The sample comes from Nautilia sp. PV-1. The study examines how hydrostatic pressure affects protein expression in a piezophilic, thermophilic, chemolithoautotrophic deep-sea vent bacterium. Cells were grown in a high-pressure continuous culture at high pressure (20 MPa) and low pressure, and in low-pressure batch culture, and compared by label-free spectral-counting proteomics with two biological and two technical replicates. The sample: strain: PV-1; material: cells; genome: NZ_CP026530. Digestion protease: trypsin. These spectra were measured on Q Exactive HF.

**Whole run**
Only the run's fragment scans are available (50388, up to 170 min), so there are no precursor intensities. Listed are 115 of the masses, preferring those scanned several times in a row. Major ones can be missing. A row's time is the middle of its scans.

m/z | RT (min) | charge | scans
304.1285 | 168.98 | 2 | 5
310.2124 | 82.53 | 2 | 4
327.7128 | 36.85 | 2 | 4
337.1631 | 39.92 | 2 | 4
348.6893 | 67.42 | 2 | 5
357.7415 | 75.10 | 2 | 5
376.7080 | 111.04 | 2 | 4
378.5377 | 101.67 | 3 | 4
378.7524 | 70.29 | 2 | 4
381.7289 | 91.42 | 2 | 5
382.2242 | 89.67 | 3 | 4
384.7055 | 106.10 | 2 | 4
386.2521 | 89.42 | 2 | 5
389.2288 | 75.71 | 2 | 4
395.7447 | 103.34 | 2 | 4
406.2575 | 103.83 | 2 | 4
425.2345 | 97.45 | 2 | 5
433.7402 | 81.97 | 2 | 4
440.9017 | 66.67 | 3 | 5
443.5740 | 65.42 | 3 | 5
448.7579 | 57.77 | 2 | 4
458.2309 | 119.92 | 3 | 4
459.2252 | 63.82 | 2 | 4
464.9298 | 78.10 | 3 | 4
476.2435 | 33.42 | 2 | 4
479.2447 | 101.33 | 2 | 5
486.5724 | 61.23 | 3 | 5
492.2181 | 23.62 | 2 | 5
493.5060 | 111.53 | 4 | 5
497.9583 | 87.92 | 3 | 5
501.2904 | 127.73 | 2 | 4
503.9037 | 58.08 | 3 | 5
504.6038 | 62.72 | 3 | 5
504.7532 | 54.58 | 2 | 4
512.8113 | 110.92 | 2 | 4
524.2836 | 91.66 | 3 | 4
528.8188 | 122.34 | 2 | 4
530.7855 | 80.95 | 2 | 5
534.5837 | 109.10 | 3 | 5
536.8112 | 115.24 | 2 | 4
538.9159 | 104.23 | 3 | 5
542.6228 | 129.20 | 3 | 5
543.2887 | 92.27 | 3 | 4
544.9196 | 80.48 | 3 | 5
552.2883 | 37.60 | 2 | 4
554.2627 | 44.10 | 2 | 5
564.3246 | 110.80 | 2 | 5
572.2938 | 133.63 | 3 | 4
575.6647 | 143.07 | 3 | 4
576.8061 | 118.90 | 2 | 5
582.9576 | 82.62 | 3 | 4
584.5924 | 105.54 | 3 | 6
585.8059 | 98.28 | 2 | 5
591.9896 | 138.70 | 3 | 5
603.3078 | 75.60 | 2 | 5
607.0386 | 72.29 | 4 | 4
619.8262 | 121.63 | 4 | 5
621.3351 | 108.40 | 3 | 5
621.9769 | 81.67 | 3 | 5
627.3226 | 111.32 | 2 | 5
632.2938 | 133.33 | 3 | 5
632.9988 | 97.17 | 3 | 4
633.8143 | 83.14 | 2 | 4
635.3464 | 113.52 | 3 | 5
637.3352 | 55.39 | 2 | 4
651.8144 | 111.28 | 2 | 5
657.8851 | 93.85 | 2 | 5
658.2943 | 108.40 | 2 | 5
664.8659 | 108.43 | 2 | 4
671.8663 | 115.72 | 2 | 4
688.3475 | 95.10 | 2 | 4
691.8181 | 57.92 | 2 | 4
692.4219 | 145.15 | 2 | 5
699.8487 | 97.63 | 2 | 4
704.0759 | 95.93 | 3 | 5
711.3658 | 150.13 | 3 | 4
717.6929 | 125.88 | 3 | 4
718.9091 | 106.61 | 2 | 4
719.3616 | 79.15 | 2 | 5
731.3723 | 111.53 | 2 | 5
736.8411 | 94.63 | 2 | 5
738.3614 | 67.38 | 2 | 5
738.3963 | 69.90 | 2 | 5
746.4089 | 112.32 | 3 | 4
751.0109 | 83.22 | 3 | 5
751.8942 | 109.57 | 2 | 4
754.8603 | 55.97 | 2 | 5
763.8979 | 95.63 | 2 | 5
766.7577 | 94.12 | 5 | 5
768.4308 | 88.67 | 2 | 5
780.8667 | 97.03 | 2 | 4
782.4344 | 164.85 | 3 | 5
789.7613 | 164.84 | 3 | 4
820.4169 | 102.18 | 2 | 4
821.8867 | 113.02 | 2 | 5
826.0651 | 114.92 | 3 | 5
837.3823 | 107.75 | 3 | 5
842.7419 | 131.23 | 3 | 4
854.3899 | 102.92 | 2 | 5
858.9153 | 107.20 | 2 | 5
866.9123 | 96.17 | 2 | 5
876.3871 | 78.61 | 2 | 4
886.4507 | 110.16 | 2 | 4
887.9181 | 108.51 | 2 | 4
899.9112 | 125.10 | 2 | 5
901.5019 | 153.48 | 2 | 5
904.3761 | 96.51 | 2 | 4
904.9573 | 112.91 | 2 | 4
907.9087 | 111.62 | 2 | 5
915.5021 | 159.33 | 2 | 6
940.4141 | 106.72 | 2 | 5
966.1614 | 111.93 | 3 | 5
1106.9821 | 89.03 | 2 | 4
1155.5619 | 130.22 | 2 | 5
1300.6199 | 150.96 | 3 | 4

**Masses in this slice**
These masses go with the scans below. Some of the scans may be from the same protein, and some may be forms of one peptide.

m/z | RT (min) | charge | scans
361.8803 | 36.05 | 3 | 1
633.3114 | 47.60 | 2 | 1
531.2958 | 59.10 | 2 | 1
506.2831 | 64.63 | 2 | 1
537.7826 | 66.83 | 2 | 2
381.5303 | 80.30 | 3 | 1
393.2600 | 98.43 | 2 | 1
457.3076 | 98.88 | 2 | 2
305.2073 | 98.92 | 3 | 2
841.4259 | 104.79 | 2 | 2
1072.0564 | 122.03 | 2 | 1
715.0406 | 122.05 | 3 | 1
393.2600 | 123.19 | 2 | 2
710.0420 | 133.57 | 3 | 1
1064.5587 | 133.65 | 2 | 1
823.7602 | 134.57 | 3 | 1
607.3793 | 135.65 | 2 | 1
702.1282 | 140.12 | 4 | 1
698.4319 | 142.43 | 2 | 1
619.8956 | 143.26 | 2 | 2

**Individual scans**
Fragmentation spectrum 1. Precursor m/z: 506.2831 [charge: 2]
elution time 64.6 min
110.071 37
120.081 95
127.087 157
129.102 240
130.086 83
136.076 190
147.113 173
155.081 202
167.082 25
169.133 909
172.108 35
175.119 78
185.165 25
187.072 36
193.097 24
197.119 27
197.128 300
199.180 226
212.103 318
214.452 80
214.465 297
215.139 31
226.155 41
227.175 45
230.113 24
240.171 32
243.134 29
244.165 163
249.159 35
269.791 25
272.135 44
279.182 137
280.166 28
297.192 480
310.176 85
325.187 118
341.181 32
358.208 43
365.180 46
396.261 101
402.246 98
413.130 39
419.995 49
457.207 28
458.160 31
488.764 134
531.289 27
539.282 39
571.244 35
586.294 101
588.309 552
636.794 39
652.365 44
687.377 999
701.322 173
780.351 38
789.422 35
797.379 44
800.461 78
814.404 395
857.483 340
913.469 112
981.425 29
Candidate sequences:
- GPGIVGEINR - firm
From: Dihydroorotate dehydrogenase (quinone) (pyrD, B9L9P6, Nautilia profundicola)
Peak identities:
- 127.09: a2
- 155.08: b2
- 175.12: y1
- 212.10: b3
- 272.14: y2-NH3
- 297.19: a4
- 325.19: b4
- 402.25: y3
- 531.29: y4
- 588.31: y5
- 687.38: y6
- 800.46: y7
- 857.48: y8

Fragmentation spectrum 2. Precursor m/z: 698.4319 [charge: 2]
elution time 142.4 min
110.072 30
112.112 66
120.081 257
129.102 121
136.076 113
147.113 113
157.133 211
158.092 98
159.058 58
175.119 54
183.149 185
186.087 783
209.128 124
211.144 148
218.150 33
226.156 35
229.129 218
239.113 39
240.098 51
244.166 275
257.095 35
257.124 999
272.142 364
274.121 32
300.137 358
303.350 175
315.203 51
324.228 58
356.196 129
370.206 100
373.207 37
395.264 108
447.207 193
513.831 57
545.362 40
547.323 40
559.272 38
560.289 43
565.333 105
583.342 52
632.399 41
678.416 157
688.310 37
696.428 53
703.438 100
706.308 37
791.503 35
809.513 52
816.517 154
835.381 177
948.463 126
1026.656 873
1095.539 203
Candidate sequences:
- NAALPIIASTILAK - firm
From: UDP-N-acetylglucosamine 1-carboxyvinyltransferase (murA, B9L9J9, Nautilia profundicola)
Peak identities:
- 129.10: y1-H2O
- 147.11: y1
- 158.09: a2
- 183.15: internal-LP-CO
- 186.09: b2
- 211.14: internal-LP
- 218.15: y2
- 229.13: a3
- 239.11: b3-H2O
- 240.10: b3-NH3
- 257.12: b3
- 324.23: internal-LPI
- 370.21: b4
- 373.21: internal-IAST
- 395.26: internal-ALPI
- 513.83: y10(2+)
- 545.36: y5
- 583.34: internal-PIIAST
- 632.40: y6
- 703.44: y7
- 816.52: y8
- 1026.66: y10

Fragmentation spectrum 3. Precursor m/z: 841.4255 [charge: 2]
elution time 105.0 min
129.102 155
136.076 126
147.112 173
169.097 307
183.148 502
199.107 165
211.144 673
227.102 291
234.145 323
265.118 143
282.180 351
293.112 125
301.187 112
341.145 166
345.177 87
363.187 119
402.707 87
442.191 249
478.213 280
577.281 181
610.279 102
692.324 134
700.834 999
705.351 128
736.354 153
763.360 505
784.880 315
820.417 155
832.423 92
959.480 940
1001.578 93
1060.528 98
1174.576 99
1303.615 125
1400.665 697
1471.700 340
Candidate sequences:
- IPAPENTPVWVDESK - firm
From: OorD subunit of 2-oxoglutarate:acceptor oxidoreductase (NAMH_1229, B9L5I4, Nautilia profundicola)
Peak identities:
- 129.10: y1-H2O
- 147.11: y1
- 169.10: internal-PA
- 183.15: a2
- 199.11: internal-TP
- 211.14: b2
- 227.10: internal-PE
- 234.15: y2
- 282.18: b3
- 341.15: internal-PEN
- 345.18: y3-H2O
- 363.19: y3
- 442.19: internal-PENT
- 478.21: y4
- 577.28: y5
- 610.28: internal-PAPENT
- 692.32: y12-NH3(2+)
- 700.83: y12(2+)
- 705.35: b7-H2O
- 736.35: y13(2+)
- 763.36: y6
- 784.88: y14(2+)
- 820.42: b8
- 832.42: p-H2O(2+)
- 959.48: y8
- 1060.53: y9
- 1174.58: y10
- 1303.62: y11
- 1400.67: y12
- 1471.70: y13

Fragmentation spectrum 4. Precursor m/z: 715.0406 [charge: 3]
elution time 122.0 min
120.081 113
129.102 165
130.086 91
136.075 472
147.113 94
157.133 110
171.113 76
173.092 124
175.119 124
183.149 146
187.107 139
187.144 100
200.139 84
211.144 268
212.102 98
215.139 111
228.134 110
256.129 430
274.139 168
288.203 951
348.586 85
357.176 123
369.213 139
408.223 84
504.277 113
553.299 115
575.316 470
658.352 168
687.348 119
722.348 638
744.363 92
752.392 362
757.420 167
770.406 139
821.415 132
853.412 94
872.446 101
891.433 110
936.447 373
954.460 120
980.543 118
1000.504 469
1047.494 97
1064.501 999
Candidate sequences:
- TATIQGPTPLVGADVM[Oxidation]ATDLR - firm
From: UDP-N-acetylglucosamine 1-carboxyvinyltransferase (murA, B9L9J9, Nautilia profundicola)
Peak identities:
- 173.09: b2
- 175.12: y1
- 183.15: internal-PL-CO
- 187.14: internal-TI-CO
- 211.14: internal-PL
- 215.14: internal-TI
- 228.13: internal-VGA
- 256.13: b3-H2O
- 274.14: b3
- 288.20: y2
- 369.21: b4-H2O
- 504.28: y4
- 553.30: internal-PLVGAD
- 575.32: y5
- 658.35: y6-CH4SO
- 722.35: y6
- 752.39: b8-H2O
- 757.42: y7-CH4SO
- 770.41: b8
- 821.42: y7
- 872.45: y8-CH4SO
- 936.45: y8
- 980.54: b10
- 1000.50: y10-CH4SO
- 1064.50: y10

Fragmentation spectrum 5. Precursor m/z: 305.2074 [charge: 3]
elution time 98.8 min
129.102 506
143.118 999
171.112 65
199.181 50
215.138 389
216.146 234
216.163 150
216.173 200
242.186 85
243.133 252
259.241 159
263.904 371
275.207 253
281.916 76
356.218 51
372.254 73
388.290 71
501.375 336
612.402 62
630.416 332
Candidate sequences:
- GLIELLKK - firm
From: Dihydroorotate dehydrogenase (quinone) (pyrD, B9L9P6, Nautilia profundicola)
Peak identities:
- 129.10: y1-H2O
- 143.12: a2
- 171.11: b2
- 215.14: internal-IE-CO
- 242.19: internal-LK
- 243.13: internal-IE
- 275.21: y2
- 356.22: internal-LIE
- 372.25: y6(2+)
- 388.29: y3
- 501.38: y4
- 612.40: y5-H2O
- 630.42: y5

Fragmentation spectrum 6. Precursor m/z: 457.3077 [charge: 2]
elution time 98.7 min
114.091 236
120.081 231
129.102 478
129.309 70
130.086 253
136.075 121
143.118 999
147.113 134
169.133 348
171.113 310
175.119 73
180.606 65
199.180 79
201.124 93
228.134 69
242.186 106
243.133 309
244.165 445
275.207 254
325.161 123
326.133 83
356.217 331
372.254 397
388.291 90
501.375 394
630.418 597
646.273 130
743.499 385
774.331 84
Same neutral mass as scan 5, in a different charge state and at about the same time. Recurring here: that scan's b2, y2, y3, y4, y5 and y6(2+).
Candidate sequences:
- GLIELLKK - firm
From: Dihydroorotate dehydrogenase (quinone) (pyrD, B9L9P6, Nautilia profundicola)
Peak identities:
- 129.10: y1-H2O
- 130.09: y1-NH3
- 143.12: a2
- 147.11: y1
- 171.11: b2
- 242.19: internal-LK
- 243.13: internal-IE
- 275.21: y2
- 356.22: internal-LIE
- 372.25: y6(2+)
- 388.29: y3
- 501.38: y4
- 630.42: y5
- 743.50: y6

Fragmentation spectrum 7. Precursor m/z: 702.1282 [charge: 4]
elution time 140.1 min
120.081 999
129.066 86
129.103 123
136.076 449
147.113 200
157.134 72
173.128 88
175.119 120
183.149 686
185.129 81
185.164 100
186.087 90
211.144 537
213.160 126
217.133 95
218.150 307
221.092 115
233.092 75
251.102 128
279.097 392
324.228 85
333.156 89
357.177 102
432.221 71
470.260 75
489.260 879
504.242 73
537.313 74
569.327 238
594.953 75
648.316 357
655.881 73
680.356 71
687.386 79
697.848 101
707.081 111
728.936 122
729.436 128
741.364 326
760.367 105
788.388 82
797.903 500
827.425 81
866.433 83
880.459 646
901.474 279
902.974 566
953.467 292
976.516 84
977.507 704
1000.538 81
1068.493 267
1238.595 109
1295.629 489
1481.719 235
Candidate sequences:
- IVAGEVFGKVPIISVGGIDSAEEAYKR picked at isotope +1 - good
From: Dihydroorotate dehydrogenase (quinone) (pyrD, B9L9P6, Nautilia profundicola)
Peak identities:
- 120.08: imm(F)
- 129.07: internal-AG
- 136.08: imm(Y)
- 175.12: y1
- 183.15: internal-PI-CO
- 185.16: a2
- 211.14: internal-PI
- 213.16: b2
- 324.23: internal-PII
- 357.18: internal-VAGE
- 470.26: b5
- 537.31: y4
- 569.33: b6
- 648.32: y12(2+)
- 697.85: y13(2+)
- 741.36: y14(2+)
- 797.90: y15(2+)
- 866.43: y7
- 902.97: y17(2+)
- 953.47: y8
- 1068.49: y9
- 1238.60: y11
- 1295.63: y12
- 1481.72: y14

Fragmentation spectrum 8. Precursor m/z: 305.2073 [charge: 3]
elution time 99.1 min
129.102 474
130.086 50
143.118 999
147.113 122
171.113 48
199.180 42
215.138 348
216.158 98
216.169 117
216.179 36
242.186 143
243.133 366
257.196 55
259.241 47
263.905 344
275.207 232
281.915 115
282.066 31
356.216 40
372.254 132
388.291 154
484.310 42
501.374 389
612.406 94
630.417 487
The same precursor as scan 5 and at about the same time. The peaks in common include scan 5's b2, y2, y3, y4, y5 and y6(2+).
Candidate sequences:
- GLIELLKK - firm
From: Dihydroorotate dehydrogenase (quinone) (pyrD, B9L9P6, Nautilia profundicola)
Peak identities:
- 129.10: y1-H2O
- 130.09: y1-NH3
- 143.12: a2
- 147.11: y1
- 171.11: b2
- 215.14: internal-IE-CO
- 242.19: internal-LK
- 243.13: internal-IE
- 257.20: y2-H2O
- 275.21: y2
- 356.22: internal-LIE
- 372.25: y6(2+)
- 388.29: y3
- 484.31: internal-ELLK
- 501.37: y4
- 612.41: y5-H2O
- 630.42: y5

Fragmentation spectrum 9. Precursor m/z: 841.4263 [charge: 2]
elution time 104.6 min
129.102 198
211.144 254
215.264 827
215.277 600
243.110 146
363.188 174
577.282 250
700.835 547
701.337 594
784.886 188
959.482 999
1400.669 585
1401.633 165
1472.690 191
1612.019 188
Same precursor as scan 3 and at about the same time. The peaks in common include that scan's b2, y3, y5, y8, y12, y12(2+) and y14(2+).
Candidate sequences:
- IPAPENTPVWVDESK - good
From: OorD subunit of 2-oxoglutarate:acceptor oxidoreductase (NAMH_1229, B9L5I4, Nautilia profundicola)
Peak identities:
- 129.10: y1-H2O
- 211.14: b2
- 363.19: y3
- 577.28: y5
- 700.84: y12(2+)
- 701.34: y12(2+)+i
- 784.89: y14(2+)
- 959.48: y8
- 1400.67: y12

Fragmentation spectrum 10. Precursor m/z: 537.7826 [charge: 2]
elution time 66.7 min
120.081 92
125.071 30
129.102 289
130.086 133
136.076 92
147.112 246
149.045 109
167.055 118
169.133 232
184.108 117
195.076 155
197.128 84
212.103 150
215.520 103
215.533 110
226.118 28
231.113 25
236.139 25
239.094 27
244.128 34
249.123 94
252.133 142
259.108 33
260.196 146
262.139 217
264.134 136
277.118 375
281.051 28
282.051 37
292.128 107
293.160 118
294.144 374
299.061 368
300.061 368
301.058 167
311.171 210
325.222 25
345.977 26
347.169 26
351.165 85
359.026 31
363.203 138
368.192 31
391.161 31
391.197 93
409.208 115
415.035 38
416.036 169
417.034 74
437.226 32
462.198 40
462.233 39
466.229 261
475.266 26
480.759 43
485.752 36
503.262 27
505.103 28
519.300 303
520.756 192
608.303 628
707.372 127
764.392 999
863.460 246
Candidate sequences:
- NPVGVAAGFDK - firm
From: Dihydroorotate dehydrogenase (quinone) (pyrD, B9L9P6, Nautilia profundicola)
Peak identities:
- 120.08: imm(F)
- 129.10: y1-H2O
- 130.09: y1-NH3
- 147.11: y1
- 169.13: internal-PV-CO
- 184.11: a2
- 195.08: b2-NH3
- 197.13: internal-PV
- 212.10: b2
- 244.13: y2-H2O
- 262.14: y2
- 293.16: b3-H2O
- 294.14: b3-NH3
- 311.17: b3
- 347.17: internal-AAGF
- 351.17: b4-NH3
- 368.19: b4
- 391.16: internal-AGFD
- 391.20: y3-H2O
- 409.21: y3
- 466.23: y4
- 480.76: y10(2+)
- 608.30: y6
- 707.37: y7
- 764.39: y8
- 863.46: y9

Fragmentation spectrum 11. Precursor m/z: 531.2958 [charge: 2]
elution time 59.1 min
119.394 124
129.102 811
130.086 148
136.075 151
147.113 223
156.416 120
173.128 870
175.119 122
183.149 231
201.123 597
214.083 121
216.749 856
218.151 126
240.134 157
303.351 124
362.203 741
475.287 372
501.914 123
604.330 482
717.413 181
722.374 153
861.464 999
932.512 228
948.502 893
Candidate sequences:
- LSGSIEISGAK - firm
From: UDP-N-acetylglucosamine 1-carboxyvinyltransferase (murA, B9L9J9, Nautilia profundicola)
Peak identities:
- 129.10: y1-H2O
- 130.09: y1-NH3
- 147.11: y1
- 173.13: a2
- 201.12: b2
- 218.15: y2
- 240.13: b3-H2O
- 362.20: y4
- 475.29: y5
- 604.33: y6
- 717.41: y7
- 861.46: y9
- 948.50: y10

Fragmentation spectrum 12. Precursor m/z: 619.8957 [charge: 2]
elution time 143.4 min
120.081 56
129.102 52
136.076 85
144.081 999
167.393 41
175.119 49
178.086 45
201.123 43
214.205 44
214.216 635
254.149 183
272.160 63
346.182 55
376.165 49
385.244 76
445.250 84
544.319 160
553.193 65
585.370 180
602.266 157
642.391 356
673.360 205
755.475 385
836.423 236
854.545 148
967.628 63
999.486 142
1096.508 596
Candidate sequences:
- ASILVLGPLLSR - firm
From: UDP-N-acetylglucosamine 1-carboxyvinyltransferase (murA, B9L9J9, Nautilia profundicola)
Peak identities:
- 175.12: y1
- 254.15: b3-H2O
- 272.16: b3
- 385.24: b4
- 585.37: y5
- 642.39: y6
- 755.48: y7
- 854.55: y8
- 967.63: y9

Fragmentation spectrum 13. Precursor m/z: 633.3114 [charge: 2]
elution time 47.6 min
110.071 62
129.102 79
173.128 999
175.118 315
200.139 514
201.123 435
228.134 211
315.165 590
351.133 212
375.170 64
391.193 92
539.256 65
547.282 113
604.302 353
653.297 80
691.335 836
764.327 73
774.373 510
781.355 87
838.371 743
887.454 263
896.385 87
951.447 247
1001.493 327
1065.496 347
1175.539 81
Candidate sequences:
- TVNIM[Oxidation]SGGVSER - firm
From: Ammonium transporter (amt, B9L862, Nautilia profundicola)
Peak identities:
- 173.13: a2
- 175.12: y1
- 200.14: internal-NI-CO
- 201.12: b2
- 228.13: internal-NI
- 315.17: b3
- 375.17: internal-NIM[Oxidation]
- 391.19: y3
- 547.28: y5
- 604.30: y6
- 691.34: y7
- 774.37: y8-CH4SO
- 838.37: y8
- 887.45: y9-CH4SO
- 951.45: y9
- 1001.49: y10-CH4SO
- 1065.50: y10

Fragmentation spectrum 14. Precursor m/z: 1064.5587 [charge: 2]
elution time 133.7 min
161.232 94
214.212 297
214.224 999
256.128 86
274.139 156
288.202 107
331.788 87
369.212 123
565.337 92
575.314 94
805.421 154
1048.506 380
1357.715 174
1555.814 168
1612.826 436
Candidate sequences:
- TATIQGPTPLVGADVMATDLR picked at isotope +1 - good
From: UDP-N-acetylglucosamine 1-carboxyvinyltransferase (murA, B9L9J9, Nautilia profundicola)
Peak identities:
- 256.13: b3-H2O
- 274.14: b3
- 288.20: y2
- 369.21: b4-H2O
- 565.34: internal-PTPLVG
- 575.31: y5
- 805.42: y7
- 1048.51: y10
- 1357.72: y13
- 1555.81: y15
- 1612.83: y16

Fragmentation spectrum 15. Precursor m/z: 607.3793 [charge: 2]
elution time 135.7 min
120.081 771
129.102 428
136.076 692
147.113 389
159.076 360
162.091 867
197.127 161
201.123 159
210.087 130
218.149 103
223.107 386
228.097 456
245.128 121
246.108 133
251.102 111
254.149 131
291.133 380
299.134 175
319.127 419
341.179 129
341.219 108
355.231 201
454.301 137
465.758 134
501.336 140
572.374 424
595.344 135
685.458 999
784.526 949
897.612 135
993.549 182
Candidate sequences:
- ASSALVLAGLIAK - firm
From: UDP-N-acetylglucosamine 1-carboxyvinyltransferase (murA, B9L9J9, Nautilia profundicola)
Peak identities:
- 129.10: y1-H2O
- 147.11: y1
- 159.08: b2
- 201.12: y2-NH3
- 218.15: y2
- 228.10: b3-H2O
- 246.11: b3
- 299.13: b4-H2O
- 341.22: internal-VLAG
- 355.23: internal-LAGL
- 501.34: y5
- 572.37: y6
- 685.46: y7
- 784.53: y8
- 897.61: y9

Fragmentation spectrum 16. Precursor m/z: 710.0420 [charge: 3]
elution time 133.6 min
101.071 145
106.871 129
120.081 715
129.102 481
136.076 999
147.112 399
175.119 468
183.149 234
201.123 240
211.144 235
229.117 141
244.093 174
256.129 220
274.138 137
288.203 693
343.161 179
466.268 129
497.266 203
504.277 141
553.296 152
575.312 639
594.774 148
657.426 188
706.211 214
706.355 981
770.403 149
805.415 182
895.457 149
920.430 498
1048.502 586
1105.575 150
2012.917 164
Candidate sequences:
- TATIQGPTPLVGADVMATDLR picked at isotope +1 - good
From: UDP-N-acetylglucosamine 1-carboxyvinyltransferase (murA, B9L9J9, Nautilia profundicola)
Peak identities:
- 101.07: imm(Q)
- 175.12: y1
- 183.15: internal-PL-CO
- 201.12: internal-DL-CO
- 211.14: internal-PL
- 229.12: internal-DL
- 244.09: internal-GAD
- 256.13: b3-H2O
- 274.14: b3
- 288.20: y2
- 343.16: internal-VGAD
- 497.27: b5-H2O
- 504.28: y4
- 553.30: internal-PLVGAD
- 575.31: y5
- 706.36: y6
- 770.40: b8
- 805.42: y7
- 1048.50: y10

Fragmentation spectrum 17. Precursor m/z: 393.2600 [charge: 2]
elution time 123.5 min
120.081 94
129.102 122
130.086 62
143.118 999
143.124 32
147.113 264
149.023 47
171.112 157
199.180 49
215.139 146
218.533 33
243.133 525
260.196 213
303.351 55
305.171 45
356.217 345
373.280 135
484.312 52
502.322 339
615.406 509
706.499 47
Against scan 8, this peptide measures about 128.09 Da lighter. Recurring here: that scan's b2 and y1. Moved by the same mass: that scan's y3 to 260.20 (y2 here), y4 to 373.28 (y3 here), y5 to 502.32 (y4 here).
Candidate sequences:
- GLIELLK - firm
From: Dihydroorotate dehydrogenase (quinone) (pyrD, B9L9P6, Nautilia profundicola)
Peak identities:
- 129.10: y1-H2O
- 130.09: y1-NH3
- 143.12: a2
- 147.11: y1
- 171.11: b2
- 215.14: internal-IE-CO
- 243.13: internal-IE
- 260.20: y2
- 356.22: internal-LIE
- 373.28: y3
- 484.31: y4-H2O
- 502.32: y4
- 615.41: y5

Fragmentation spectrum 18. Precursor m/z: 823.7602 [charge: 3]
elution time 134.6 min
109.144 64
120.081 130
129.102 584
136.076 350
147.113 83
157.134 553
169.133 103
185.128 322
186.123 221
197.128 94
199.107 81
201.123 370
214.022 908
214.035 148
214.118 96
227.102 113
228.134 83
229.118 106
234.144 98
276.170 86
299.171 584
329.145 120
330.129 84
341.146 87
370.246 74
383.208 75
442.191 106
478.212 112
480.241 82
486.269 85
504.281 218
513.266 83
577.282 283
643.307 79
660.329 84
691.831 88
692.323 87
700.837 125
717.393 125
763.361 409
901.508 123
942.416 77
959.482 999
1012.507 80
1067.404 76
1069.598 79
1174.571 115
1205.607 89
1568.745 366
Relative to scan 9, this peptide measures about 787.42 Da heavier. The peaks in common include that scan's y5, y8 and y12(2+).
Candidate sequences:
- ALNVDFKIPAPENTPVWVDESK - firm
From: OorD subunit of 2-oxoglutarate:acceptor oxidoreductase (NAMH_1229, B9L5I4, Nautilia profundicola)
Peak identities:
- 120.08: imm(F)
- 129.10: y1-H2O
- 147.11: y1
- 157.13: a2
- 169.13: internal-PV-CO
- 185.13: b2
- 186.12: internal-NV-CO
- 197.13: internal-PV
- 199.11: internal-TP
- 214.12: internal-NV
- 227.10: internal-PE
- 228.13: internal-LN
- 234.14: y2
- 276.17: internal-FK
- 299.17: b3
- 329.15: internal-NVD
- 341.15: internal-PEN
- 383.21: internal-PVW
- 442.19: internal-PENT
- 478.21: y4
- 480.24: y8(2+)
- 504.28: internal-DFKI
- 513.27: b5
- 577.28: y5
- 643.31: b6-NH3
- 660.33: b6
- 691.83: y12-H2O(2+)
- 692.32: y12-NH3(2+)
- 700.84: y12(2+)
- 763.36: y6
- 901.51: b8
- 959.48: y8
- 1069.60: b10
- 1174.57: y10
- 1568.75: y14

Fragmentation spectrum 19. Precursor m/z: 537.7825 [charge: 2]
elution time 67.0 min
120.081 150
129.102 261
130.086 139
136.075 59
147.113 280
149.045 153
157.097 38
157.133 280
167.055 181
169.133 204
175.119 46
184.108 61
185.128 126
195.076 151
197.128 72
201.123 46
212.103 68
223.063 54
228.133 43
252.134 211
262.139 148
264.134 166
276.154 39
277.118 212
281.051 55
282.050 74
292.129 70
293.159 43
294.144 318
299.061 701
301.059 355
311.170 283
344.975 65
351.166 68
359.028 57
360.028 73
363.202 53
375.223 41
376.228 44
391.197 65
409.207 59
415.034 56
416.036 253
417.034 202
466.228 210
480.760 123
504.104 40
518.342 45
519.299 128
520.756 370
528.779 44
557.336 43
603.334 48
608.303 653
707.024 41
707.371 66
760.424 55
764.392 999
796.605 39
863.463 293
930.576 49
The same precursor as scan 10 and at about the same time. Shared peaks include scan 10's y2, y3, y4, y6, y7, y8, y9 and y10(2+).
Candidate sequences:
- NPVGVAAGFDK - firm
From: Dihydroorotate dehydrogenase (quinone) (pyrD, B9L9P6, Nautilia profundicola)
Peak identities:
- 120.08: imm(F)
- 129.10: y1-H2O
- 130.09: y1-NH3
- 147.11: y1
- 157.10: internal-VG
- 169.13: internal-PV-CO
- 184.11: a2
- 195.08: b2-NH3
- 197.13: internal-PV
- 212.10: b2
- 228.13: internal-GVA
- 262.14: y2
- 293.16: b3-H2O
- 294.14: b3-NH3
- 311.17: b3
- 351.17: b4-NH3
- 391.20: y3-H2O
- 409.21: y3
- 466.23: y4
- 480.76: y10(2+)
- 528.78: p-H2O(2+)
- 608.30: y6
- 707.37: y7
- 764.39: y8
- 863.46: y9

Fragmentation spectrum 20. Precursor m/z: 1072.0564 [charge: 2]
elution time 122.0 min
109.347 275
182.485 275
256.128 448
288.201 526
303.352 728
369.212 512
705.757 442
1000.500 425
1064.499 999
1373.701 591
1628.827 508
Candidate sequences:
- TATIQGPTPLVGADVM[Oxidation]ATDLR - tentative
From: UDP-N-acetylglucosamine 1-carboxyvinyltransferase (murA, B9L9J9, Nautilia profundicola), if the peptide is right
Peak identities:
- 256.13: b3-H2O
- 288.20: y2
- 369.21: b4-H2O
- 1000.50: y10-CH4SO
- 1064.50: y10
- 1373.70: y13
- 1628.83: y16

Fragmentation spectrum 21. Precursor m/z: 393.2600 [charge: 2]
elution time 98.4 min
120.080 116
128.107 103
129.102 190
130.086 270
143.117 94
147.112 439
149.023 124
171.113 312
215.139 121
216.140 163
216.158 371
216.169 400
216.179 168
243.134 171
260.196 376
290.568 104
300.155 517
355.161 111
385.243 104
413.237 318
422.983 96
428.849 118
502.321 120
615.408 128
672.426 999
Same precursor as scan 17, but 25 min earlier. The peaks in common include that scan's b2, y1, y2, y4 and y5.
Candidate sequences:
- GLIELLK - good
From: Dihydroorotate dehydrogenase (quinone) (pyrD, B9L9P6, Nautilia profundicola)
Peak identities:
- 129.10: y1-H2O
- 130.09: y1-NH3
- 143.12: a2
- 147.11: y1
- 171.11: b2
- 260.20: y2
- 385.24: a4
- 413.24: b4
- 502.32: y4
- 615.41: y5

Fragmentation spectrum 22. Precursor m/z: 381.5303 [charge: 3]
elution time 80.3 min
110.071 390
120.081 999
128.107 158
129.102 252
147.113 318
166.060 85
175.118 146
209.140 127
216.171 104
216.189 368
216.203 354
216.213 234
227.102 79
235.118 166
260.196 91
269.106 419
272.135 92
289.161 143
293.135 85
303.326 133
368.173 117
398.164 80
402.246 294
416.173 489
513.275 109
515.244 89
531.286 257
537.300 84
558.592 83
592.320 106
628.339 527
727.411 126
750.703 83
Candidate sequences:
- FMHVPELNR - firm
From: UDP-N-acetylglucosamine 1-carboxyvinyltransferase (murA, B9L9J9, Nautilia profundicola)
Peak identities:
- 110.07: imm(H)
- 120.08: imm(F)
- 175.12: y1
- 227.10: internal-PE
- 269.11: internal-MH
- 272.14: y2-NH3
- 289.16: y2
- 368.17: internal-MHV
- 398.16: b3-H2O
- 402.25: y3
- 416.17: b3
- 513.28: y4-H2O
- 515.24: b4
- 531.29: y4
- 628.34: y5
- 727.41: y6

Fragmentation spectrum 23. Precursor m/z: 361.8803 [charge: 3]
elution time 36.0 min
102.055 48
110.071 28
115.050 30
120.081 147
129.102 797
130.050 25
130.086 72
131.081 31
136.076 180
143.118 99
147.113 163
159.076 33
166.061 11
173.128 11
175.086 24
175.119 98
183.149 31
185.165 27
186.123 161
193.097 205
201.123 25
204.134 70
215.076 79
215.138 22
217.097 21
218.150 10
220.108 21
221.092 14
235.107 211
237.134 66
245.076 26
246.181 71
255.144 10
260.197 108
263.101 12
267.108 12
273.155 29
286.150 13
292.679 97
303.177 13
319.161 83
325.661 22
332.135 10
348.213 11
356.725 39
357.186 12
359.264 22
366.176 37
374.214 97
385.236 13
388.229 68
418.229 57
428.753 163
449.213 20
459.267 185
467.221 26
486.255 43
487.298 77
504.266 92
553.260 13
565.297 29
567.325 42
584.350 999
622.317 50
Candidate sequences:
- GGISGKPLAQR - firm
From: Dihydroorotate dehydrogenase (quinone) (pyrD, B9L9P6, Nautilia profundicola)
Peak identities:
- 115.05: b2
- 175.12: y1
- 255.14: internal-SGK-H2O
- 273.16: internal-SGK
- 286.15: y2-NH3
- 292.68: y5(2+)
- 303.18: y2
- 348.21: y6-NH3(2+)
- 356.73: y6(2+)
- 357.19: y3-NH3
- 374.21: y3
- 385.24: y7(2+)
- 428.75: y8(2+)
- 487.30: y4
- 567.33: y5-NH3
- 584.35: y5

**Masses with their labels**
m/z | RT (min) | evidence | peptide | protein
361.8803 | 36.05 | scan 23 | GGISGKPLAQR | pyrD
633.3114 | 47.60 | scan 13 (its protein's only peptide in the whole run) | TVNIM[Oxidation]SGGVSER | amt (rests on one peptide)
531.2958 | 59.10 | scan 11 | LSGSIEISGAK | murA
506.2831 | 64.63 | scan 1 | GPGIVGEINR | pyrD
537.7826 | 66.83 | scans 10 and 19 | NPVGVAAGFDK | pyrD
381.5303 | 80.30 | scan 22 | FMHVPELNR | murA
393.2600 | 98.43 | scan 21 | GLIELLK | pyrD
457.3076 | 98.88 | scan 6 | GLIELLKK | pyrD
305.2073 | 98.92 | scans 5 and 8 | GLIELLKK | pyrD
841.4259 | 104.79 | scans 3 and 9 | IPAPENTPVWVDESK | OorD subunit of 2-oxoglutarate:acceptor oxidoreductase (B9L5I4)
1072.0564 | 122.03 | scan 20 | TATIQGPTPLVGADVM[Oxidation]ATDLR (uncertain) | murA, if the peptide is right
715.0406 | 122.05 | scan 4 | TATIQGPTPLVGADVM[Oxidation]ATDLR | murA
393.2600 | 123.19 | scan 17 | GLIELLK | pyrD
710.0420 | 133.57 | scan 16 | TATIQGPTPLVGADVMATDLR picked at isotope +1 | murA
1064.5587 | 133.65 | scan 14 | TATIQGPTPLVGADVMATDLR picked at isotope +1 | murA
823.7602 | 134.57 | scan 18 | ALNVDFKIPAPENTPVWVDESK | OorD subunit of 2-oxoglutarate:acceptor oxidoreductase (B9L5I4)
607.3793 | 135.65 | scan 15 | ASSALVLAGLIAK | murA
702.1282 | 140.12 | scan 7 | IVAGEVFGKVPIISVGGIDSAEEAYKR picked at isotope +1 | pyrD
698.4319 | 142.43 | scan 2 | NAALPIIASTILAK | murA
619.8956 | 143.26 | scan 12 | ASILVLGPLLSR | murA

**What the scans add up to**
- Scans 1, 5, 6, 7, 8, 10, 17, 19, 21 and 23: 6 peptides of Dihydroorotate dehydrogenase (quinone) (pyrD, B9L9P6, Nautilia profundicola). These scans cover residues 62-72, 259-269, 276-302 and 320-337 of its 359 residues.
- Scans 2, 4, 11, 12, 14, 15, 16 and 22: 6 peptides of UDP-N-acetylglucosamine 1-carboxyvinyltransferase (murA, B9L9J9, Nautilia profundicola). These scans cover residues 13-37, 94-105, 333-341 and 352-385 of its 422 residues. Scan 20 may belong here too.
- Scans 3, 9 and 18: 2 peptides of OorD subunit of 2-oxoglutarate:acceptor oxidoreductase (NAMH_1229, B9L5I4, Nautilia profundicola). These scans cover residues 2-23 of its 99 residues.